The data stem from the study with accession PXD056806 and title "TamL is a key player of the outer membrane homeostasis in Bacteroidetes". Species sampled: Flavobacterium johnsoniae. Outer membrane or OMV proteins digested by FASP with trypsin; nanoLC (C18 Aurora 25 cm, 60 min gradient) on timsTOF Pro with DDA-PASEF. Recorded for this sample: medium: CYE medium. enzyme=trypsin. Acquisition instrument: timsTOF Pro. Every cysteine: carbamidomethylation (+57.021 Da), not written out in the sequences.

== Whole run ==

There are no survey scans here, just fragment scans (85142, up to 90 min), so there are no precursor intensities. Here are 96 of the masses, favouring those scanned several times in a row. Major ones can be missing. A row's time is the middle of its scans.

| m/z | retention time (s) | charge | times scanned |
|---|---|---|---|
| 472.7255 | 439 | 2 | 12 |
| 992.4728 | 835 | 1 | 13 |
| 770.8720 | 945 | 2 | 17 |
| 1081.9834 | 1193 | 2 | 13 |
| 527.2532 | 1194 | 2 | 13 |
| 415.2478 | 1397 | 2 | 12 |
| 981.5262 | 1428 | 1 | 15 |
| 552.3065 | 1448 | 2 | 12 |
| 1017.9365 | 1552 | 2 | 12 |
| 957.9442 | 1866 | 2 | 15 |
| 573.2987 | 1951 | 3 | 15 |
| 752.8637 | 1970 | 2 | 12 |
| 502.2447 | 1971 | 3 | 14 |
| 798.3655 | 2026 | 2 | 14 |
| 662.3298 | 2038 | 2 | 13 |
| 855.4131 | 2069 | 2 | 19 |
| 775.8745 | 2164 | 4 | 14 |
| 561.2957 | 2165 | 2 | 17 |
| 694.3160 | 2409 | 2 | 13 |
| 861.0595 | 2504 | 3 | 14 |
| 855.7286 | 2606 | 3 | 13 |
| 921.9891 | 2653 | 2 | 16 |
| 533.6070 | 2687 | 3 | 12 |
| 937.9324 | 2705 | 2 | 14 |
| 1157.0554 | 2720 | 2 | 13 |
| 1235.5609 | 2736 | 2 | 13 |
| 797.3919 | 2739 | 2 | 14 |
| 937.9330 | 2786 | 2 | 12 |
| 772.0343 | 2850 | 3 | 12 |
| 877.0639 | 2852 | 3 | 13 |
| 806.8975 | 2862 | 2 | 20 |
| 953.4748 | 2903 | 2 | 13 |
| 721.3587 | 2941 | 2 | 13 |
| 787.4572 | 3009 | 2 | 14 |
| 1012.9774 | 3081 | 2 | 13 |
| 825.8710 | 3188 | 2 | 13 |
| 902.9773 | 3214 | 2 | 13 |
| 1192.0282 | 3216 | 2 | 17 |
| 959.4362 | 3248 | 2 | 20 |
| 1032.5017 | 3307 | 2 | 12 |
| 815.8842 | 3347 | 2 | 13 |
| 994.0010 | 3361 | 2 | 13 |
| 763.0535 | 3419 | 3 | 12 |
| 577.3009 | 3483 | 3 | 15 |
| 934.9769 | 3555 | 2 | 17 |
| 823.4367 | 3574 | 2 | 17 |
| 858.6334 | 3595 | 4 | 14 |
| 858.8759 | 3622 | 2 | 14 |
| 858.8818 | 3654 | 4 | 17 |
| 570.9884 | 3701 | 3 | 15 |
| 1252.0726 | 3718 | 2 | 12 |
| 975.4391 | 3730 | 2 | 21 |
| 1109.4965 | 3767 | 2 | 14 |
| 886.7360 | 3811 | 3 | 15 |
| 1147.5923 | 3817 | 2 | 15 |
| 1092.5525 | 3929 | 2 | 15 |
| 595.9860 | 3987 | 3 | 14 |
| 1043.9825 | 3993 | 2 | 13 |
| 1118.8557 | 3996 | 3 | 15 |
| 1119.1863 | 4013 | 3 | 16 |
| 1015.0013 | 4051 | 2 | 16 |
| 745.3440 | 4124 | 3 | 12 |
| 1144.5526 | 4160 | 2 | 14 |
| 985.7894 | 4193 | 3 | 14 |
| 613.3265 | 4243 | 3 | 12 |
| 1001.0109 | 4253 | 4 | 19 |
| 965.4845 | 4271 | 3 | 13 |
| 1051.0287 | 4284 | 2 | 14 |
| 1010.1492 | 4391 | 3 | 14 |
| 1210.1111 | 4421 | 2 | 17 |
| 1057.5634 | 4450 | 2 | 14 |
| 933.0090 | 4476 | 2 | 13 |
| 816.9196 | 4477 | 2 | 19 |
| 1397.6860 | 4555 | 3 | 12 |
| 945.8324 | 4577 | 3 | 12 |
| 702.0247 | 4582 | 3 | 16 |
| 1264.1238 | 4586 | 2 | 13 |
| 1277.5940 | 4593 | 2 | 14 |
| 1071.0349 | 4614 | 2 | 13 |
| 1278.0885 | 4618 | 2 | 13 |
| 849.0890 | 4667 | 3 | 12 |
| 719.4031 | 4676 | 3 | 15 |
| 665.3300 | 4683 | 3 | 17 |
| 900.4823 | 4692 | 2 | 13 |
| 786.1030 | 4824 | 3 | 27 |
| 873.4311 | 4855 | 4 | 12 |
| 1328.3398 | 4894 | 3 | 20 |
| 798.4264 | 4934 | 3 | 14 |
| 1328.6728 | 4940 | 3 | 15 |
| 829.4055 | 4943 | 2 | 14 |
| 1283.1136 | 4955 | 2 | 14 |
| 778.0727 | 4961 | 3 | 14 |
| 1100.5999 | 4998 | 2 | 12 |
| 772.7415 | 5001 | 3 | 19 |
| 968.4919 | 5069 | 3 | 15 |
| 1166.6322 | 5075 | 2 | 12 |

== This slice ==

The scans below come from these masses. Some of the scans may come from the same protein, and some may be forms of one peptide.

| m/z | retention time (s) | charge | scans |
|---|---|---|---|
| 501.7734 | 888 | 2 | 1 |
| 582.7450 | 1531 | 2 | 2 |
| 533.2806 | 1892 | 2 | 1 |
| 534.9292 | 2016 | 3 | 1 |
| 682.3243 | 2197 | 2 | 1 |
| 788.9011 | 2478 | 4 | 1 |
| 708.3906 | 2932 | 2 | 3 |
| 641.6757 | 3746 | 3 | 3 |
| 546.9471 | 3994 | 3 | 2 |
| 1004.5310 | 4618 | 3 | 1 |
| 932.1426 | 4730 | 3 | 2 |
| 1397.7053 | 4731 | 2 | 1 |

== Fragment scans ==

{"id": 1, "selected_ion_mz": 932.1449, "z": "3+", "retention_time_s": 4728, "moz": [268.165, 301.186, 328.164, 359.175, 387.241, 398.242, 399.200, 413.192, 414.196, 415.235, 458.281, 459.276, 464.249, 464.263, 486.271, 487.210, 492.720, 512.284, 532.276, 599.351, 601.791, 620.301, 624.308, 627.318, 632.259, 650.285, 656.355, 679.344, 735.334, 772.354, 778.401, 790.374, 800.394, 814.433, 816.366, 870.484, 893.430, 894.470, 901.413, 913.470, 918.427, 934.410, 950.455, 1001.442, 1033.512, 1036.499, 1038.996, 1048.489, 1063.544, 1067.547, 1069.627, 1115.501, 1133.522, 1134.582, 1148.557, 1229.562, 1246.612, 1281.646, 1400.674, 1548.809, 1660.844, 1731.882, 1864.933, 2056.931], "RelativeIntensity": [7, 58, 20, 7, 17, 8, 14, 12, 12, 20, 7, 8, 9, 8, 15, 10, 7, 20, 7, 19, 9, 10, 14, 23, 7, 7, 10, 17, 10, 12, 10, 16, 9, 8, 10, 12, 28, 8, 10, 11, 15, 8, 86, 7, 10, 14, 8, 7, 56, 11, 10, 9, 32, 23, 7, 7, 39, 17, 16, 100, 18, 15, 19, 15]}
Potential peptides:
- VNNALDYQTNIPGIFAIGDVNTYPGK (firm)
Protein: Ferredoxin--NADP reductase (Fjoh_1507, A5FJT9)
Peak assignments: y15 = 1548.809, y9 = 950.455, y3 = 301.186, y10 = 1063.544, b11 = 1246.612, b10 = 1133.522, y8 = 893.430, y11 = 1134.582, b6 = 627.318, b5 = 512.284, b3 = 328.164, PGIF internal = 415.235, b15 = 1660.844, y12 = 1281.646, y6 = 679.344, b7 = 790.374, b13 = 1400.674, PGIFA internal = 486.271, b8 = 918.427, b16 = 1731.882, b4 = 399.200, NALD internal = 414.196, b7-H2O = 772.354, y7 = 778.401, b8-NH3 = 901.413, y4 = 464.249, b10-H2O = 1115.501, y10²⁺ = 532.276, b11-NH3 = 1229.562, IPG internal = 268.165

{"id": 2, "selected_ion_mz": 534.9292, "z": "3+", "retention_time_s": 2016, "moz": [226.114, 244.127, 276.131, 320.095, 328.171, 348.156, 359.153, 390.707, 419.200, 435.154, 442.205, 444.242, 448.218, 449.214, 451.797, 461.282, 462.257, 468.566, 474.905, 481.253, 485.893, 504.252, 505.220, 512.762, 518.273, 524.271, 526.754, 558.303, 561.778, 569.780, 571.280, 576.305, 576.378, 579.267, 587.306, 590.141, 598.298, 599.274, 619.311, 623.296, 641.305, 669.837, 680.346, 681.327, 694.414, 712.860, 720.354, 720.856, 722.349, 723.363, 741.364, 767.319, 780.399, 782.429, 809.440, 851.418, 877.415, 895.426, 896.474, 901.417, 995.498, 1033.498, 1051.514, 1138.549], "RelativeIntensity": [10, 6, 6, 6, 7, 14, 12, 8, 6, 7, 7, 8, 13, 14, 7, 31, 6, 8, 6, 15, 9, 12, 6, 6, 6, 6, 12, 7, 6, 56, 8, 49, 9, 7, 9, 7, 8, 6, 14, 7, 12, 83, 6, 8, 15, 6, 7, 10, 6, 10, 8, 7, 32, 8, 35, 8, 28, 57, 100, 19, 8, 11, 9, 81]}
Potential peptides:
- YTTVSGVDGFDGTRK (firm)
Protein: Ferredoxin--NADP reductase (Fjoh_1507, A5FJT9)
Peak assignments: y13²⁺ = 669.837, y11 = 1138.549, y8 = 895.426, y11²⁺ = 569.780, y5 = 576.305, y7 = 780.399, y4 = 461.282, y8-H2O = 877.415, y12²⁺ = 619.311, b3-H2O = 348.156, y8²⁺ = 448.218, SGVD internal = 359.153, y10-H2O = 1033.498, y14²⁺ isotope = 720.856, y10 = 1051.514, y7²⁺ = 390.707, y5-H2O = 558.303, DGFD internal = 435.154, y14²⁺ = 720.354, VSG internal = 244.127

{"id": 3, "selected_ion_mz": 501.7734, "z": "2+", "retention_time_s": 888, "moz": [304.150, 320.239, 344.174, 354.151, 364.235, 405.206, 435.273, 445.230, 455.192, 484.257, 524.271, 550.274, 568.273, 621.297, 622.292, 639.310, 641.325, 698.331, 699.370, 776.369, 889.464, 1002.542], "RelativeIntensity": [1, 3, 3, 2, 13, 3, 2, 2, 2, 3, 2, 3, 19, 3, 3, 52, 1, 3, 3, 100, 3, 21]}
Potential peptides:
- LLHAYTER (firm)
Protein: Superfamily II DNA or RNA helicase (SAMN05444388_110136, A0A1M6TNR7)
Peak assignments: y6 = 776.369, y5 = 639.310, precursor = 1002.542, y4 = 568.273, b3 = 364.235, y5-H2O = 621.297, y3 = 405.206, b4 = 435.273, y7²⁺ = 445.230

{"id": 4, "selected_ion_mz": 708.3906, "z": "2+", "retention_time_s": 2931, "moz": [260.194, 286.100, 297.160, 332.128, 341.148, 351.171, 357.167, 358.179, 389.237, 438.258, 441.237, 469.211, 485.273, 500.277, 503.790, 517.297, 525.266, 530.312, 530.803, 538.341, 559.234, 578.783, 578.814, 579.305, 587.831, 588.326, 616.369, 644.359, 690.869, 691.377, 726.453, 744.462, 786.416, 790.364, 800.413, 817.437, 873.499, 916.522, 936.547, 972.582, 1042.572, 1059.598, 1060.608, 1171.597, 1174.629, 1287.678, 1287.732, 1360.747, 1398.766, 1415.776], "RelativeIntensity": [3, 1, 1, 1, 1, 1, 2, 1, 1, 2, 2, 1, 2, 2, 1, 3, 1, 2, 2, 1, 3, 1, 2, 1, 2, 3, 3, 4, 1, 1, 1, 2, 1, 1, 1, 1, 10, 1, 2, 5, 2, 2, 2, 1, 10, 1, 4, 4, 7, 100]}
Potential peptides:
- GALDSVEKVQELK (firm)
Protein: Ferredoxin--NADP reductase (Fjoh_1507, A5FJT9)
Peak assignments: precursor = 1415.776, y10 = 1174.629, y7 = 873.499, y8 = 972.582, y11²⁺ = 644.359, y11 = 1287.732, y4 = 517.297, y5 = 616.369, y2 = 260.194, y4-NH3 = 500.277, y9²⁺ = 530.312, y10²⁺ = 587.831, y9-NH3 = 1042.572, y6 = 744.462, y10-H2O²⁺ = 578.814, y9 isotope = 1060.608, b9-H2O²⁺ = 441.237, EKVQ internal = 485.273, y9 = 1059.598, y3 = 389.237, y6-H2O = 726.453, b6-H2O = 525.266, y10-NH3²⁺ = 579.305, b8 = 800.413

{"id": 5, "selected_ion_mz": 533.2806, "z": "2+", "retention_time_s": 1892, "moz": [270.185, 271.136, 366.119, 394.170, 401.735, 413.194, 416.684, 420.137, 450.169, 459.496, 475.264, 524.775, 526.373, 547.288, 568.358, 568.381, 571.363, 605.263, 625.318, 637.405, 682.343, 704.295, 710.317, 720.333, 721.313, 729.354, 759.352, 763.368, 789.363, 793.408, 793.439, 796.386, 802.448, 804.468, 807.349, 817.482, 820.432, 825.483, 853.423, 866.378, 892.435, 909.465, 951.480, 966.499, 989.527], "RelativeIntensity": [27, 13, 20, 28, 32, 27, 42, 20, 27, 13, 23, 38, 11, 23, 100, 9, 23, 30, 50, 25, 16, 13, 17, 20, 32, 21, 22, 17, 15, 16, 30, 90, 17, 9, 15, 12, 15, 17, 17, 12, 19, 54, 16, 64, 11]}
Potential peptides:
- VGINGDYTVK (firm)
Protein: Superfamily II DNA or RNA helicase (SAMN05444388_110136, A0A1M6TNR7)
Peak assignments: y7 = 796.386, y9 = 966.499, y8 = 909.465, y5 = 625.318, precursor-NH3²⁺ = 524.775, b3 = 270.185, y8-NH3 = 892.435, y6 = 682.343

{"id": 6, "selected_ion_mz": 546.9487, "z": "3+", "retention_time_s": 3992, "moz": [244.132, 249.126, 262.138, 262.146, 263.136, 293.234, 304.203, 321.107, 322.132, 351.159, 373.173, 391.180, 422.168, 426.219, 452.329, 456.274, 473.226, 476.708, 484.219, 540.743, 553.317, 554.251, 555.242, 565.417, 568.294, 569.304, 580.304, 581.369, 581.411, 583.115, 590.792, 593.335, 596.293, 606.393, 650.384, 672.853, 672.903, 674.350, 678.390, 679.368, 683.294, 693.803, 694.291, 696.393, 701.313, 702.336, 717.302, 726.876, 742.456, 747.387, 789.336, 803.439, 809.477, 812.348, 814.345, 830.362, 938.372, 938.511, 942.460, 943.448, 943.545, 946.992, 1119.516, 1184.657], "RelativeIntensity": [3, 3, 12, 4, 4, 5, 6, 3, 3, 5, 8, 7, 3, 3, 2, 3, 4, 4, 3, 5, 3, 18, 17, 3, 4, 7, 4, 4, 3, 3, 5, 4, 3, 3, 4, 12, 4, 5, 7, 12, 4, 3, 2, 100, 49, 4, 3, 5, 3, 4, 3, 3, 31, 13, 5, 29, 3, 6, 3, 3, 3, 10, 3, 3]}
Potential peptides:
- KPLIEDIEFYEDK (firm)
Protein: Ferredoxin--NADP reductase (Fjoh_1507, A5FJT9)
Peak assignments: b6 = 696.393, y5 = 701.313, b7 = 809.477, y6 = 830.362, y4 = 554.251, y6-H2O = 812.348, b6-NH3 = 679.368, y2 = 262.138, y3-H2O = 373.173, y3 = 391.180, b6-H2O = 678.390, b8 = 938.511, y5²⁺ = 351.159, b5 = 581.369, y5-H2O = 683.294, PLIED internal = 568.294, y2-H2O = 244.132, y7 = 943.448, b4 = 452.329

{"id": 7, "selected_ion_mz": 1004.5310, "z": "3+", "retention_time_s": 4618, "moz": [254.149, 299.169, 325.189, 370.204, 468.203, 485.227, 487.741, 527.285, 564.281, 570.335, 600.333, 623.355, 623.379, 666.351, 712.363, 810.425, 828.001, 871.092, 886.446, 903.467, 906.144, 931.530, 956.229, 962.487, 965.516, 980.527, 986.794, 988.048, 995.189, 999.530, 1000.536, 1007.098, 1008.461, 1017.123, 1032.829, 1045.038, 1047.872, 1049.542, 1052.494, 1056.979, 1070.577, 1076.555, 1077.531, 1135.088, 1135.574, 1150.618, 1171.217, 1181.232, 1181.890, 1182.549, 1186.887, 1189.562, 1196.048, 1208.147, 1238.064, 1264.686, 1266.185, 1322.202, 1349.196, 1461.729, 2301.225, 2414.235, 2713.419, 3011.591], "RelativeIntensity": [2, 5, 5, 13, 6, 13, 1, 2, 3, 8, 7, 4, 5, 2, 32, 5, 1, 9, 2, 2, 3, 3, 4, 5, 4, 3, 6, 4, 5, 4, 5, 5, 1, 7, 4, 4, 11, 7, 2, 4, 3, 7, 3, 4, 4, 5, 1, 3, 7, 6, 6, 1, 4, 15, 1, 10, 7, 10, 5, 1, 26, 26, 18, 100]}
Potential peptides:
- NAIADLNPNDIETLTVLKGPNAAALYGSR (good)
Protein: SusC-like TonB-dependent receptor (Fjoh_4500, A5FBC3)
Peak assignments: b7 = 712.363, y23 = 2414.235, y26 = 2713.419, b4 = 370.204, b5 = 485.227, y11 = 1076.555, b5-NH3 = 468.203, b3 = 299.169, y22²⁺ = 1150.618, y6 = 666.351

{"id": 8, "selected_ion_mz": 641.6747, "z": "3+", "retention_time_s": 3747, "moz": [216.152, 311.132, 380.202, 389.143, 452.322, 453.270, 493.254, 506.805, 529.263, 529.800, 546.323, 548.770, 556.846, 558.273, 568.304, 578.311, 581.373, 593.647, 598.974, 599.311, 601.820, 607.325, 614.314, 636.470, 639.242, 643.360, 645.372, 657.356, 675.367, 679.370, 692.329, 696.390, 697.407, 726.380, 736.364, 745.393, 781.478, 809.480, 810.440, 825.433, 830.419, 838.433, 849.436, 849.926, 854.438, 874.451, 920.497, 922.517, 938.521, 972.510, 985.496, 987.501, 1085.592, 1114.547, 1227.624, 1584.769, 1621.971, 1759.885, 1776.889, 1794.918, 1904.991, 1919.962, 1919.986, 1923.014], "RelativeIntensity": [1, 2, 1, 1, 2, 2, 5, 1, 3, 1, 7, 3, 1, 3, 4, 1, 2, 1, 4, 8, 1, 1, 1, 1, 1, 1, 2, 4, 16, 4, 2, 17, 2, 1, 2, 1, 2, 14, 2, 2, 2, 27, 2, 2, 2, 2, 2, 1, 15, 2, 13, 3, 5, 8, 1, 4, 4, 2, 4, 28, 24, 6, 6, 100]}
Relative to scan 6, this peptide measures about 284.18 Da heavier. The peaks in common include that scan's b4, b5, b6, b7 and b8. Moved by the same mass, divided by the ion's charge: that scan's y2 to 546.323 (y5 here), y3 to 675.367 (y6 here), y4 to 838.433 (y7 here), y5 to 985.496 (y8 here), y5²⁺ to 493.254 (y8²⁺ here).
Potential peptides:
- KPLIEDIEFYEDKGVK (firm)
Protein: Ferredoxin--NADP reductase (Fjoh_1507, A5FJT9)
Peak assignments: precursor = 1923.014, y15 = 1794.918, y7 = 838.433, b6 = 696.390, y6 = 675.367, b8 = 938.521, b7 = 809.480, y8 = 985.496, y9 = 1114.547, y15³⁺ isotope = 599.311, y5 = 546.323, b9 = 1085.592, y8²⁺ = 493.254, y15³⁺ = 598.974, y6-H2O = 657.356, b15 = 1776.889, y13 = 1584.769, b6-NH3 = 679.370, y9-H2O²⁺ = 548.770, b15-NH3 = 1759.885, a7 = 781.478, b4 = 452.322, y12²⁺ = 736.364, y14²⁺ = 849.436, PLIE internal = 453.270, b14-H2O²⁺ = 830.419, b8-H2O = 920.497, b5 = 581.373, y10 = 1227.624, y4²⁺ = 216.152, y10²⁺ = 614.314

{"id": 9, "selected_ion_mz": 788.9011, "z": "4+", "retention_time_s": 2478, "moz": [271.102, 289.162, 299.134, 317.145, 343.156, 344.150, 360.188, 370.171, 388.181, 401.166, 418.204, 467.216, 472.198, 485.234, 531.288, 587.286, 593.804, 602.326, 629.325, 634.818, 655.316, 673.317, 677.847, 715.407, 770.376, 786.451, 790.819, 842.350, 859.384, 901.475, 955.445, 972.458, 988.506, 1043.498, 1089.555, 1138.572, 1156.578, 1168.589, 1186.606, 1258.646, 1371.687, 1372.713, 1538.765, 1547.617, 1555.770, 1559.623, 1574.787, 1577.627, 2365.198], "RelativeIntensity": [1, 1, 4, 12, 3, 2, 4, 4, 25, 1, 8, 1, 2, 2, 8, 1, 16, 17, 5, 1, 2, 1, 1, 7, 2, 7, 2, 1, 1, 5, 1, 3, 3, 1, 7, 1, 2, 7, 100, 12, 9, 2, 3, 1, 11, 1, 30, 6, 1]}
Potential peptides: no peptide assigned
Seems to contain ions of: TTNAPTSDALALENR (2+), giving y2 = 289.162, b3 = 317.145, b4 = 388.181, y3 = 418.204, b5 = 485.234, y4 = 531.288, y5 = 602.326, b7 = 673.317, y6 = 715.407, y7 = 786.451, b9 = 859.384, y8 = 901.475, b10 = 972.458, y9 = 988.506, b11 = 1043.498, y10 = 1089.555, b12 = 1156.578, y11 = 1186.606, y13 = 1371.687

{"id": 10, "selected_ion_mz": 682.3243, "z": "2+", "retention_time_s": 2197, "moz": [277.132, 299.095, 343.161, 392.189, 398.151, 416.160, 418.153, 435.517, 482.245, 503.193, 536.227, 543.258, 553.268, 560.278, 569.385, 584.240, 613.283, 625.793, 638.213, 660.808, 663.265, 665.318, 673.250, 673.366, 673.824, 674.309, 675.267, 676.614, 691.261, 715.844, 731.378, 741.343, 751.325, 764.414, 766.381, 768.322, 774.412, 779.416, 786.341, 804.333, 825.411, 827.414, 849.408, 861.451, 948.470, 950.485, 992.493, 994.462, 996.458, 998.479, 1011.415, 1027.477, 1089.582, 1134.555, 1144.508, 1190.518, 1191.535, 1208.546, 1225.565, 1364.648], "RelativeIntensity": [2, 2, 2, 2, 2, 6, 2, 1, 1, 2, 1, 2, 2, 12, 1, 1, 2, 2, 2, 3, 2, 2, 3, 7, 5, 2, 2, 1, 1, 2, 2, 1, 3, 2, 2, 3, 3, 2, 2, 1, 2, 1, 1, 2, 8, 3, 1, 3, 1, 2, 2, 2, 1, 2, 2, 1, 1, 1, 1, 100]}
Potential peptides:
- NDWSSTLPSSNR (good)
Protein: SusC-like TonB-dependent receptor (Fjoh_4500, A5FBC3)
Peak assignments: y5 = 560.278, y9 = 948.470, y6 = 673.366, b3 = 416.160, y7 = 774.412, b6-H2O = 673.250, y8 = 861.451, b3-H2O = 398.151, b7-H2O = 786.341, y5-NH3 = 543.258, b4 = 503.193, y10 = 1134.555, b6 = 691.261

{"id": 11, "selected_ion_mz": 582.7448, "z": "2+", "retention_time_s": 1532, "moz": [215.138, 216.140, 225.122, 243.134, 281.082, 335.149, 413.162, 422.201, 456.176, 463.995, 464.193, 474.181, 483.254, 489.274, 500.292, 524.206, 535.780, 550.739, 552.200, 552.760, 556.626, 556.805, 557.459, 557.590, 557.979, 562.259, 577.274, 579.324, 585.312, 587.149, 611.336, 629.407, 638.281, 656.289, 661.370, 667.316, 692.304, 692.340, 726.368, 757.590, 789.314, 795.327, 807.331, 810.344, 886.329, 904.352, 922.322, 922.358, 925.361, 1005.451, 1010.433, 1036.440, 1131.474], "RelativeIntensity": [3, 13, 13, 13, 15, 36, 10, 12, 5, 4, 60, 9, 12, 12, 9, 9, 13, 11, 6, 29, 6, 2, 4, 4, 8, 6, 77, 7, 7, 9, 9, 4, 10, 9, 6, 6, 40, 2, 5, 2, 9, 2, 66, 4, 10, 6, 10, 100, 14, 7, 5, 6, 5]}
Potential peptides:
- ELDDDIECR (firm)
Protein: Superfamily II DNA or RNA helicase (SAMN05444388_110136, A0A1M6TNR7)
Peak assignments: y7 = 922.358, y4 = 577.274, y6 = 807.331, y3 = 464.193, y5 = 692.304, y2 = 335.149, b2 = 243.134, b2-H2O = 225.122, y6-H2O = 789.314, y7-H2O = 904.352, a2 = 215.138

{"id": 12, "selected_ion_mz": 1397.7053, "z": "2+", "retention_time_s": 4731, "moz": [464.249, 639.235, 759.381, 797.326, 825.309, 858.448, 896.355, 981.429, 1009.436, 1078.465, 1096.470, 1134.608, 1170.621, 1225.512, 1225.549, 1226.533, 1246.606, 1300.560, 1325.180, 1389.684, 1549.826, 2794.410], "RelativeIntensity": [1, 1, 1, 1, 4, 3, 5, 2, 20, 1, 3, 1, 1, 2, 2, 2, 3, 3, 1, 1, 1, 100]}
Potential peptides:
- VNNALDYQTNIPGIFAIGDVNTYPGK (tentative)
Protein: Ferredoxin--NADP reductase (Fjoh_1507, A5FJT9), if the peptide is right
Peak assignments: precursor = 2794.410, b11 = 1246.606, y4 = 464.249

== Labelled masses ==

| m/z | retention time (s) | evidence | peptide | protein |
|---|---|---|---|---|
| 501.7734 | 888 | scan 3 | LLHAYTER | Superfamily II DNA or RNA helicase (A0A1M6TNR7) |
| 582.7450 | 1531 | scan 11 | ELDDDIECR | Superfamily II DNA or RNA helicase (A0A1M6TNR7) |
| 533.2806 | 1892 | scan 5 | VGINGDYTVK | Superfamily II DNA or RNA helicase (A0A1M6TNR7) |
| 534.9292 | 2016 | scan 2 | YTTVSGVDGFDGTRK | Fjoh_1507 |
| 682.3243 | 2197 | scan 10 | NDWSSTLPSSNR | SusC-like TonB-dependent receptor (A5FBC3) |
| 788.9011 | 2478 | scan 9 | unknown | - |
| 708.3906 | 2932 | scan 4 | GALDSVEKVQELK | Fjoh_1507 |
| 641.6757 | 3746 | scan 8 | KPLIEDIEFYEDKGVK | Fjoh_1507 |
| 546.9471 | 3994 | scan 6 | KPLIEDIEFYEDK | Fjoh_1507 |
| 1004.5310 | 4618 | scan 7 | NAIADLNPNDIETLTVLKGPNAAALYGSR | SusC-like TonB-dependent receptor (A5FBC3) |
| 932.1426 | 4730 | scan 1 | VNNALDYQTNIPGIFAIGDVNTYPGK | Fjoh_1507 |
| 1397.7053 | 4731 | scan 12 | VNNALDYQTNIPGIFAIGDVNTYPGK (uncertain) | Fjoh_1507, if the peptide is right |

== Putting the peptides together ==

- Scans 1, 2, 4, 6 and 8: 5 peptides of Ferredoxin--NADP reductase (Fjoh_1507, A5FJT9). These scans cover residues 125-140, 188-200, 268-293 and 325-339 of its 350 residues. Scan 12 may belong here too.
- Scans 3, 5 and 11: 3 peptides of Superfamily II DNA or RNA helicase (SAMN05444388_110136, A0A1M6TNR7). These scans cover residues 213-222, 237-244 and 460-468 of its 512 residues.
- Scans 7 and 10: 2 peptides of SusC-like TonB-dependent receptor (Fjoh_4500, A5FBC3). These scans cover residues 212-240 and 617-628 of its 1058 residues.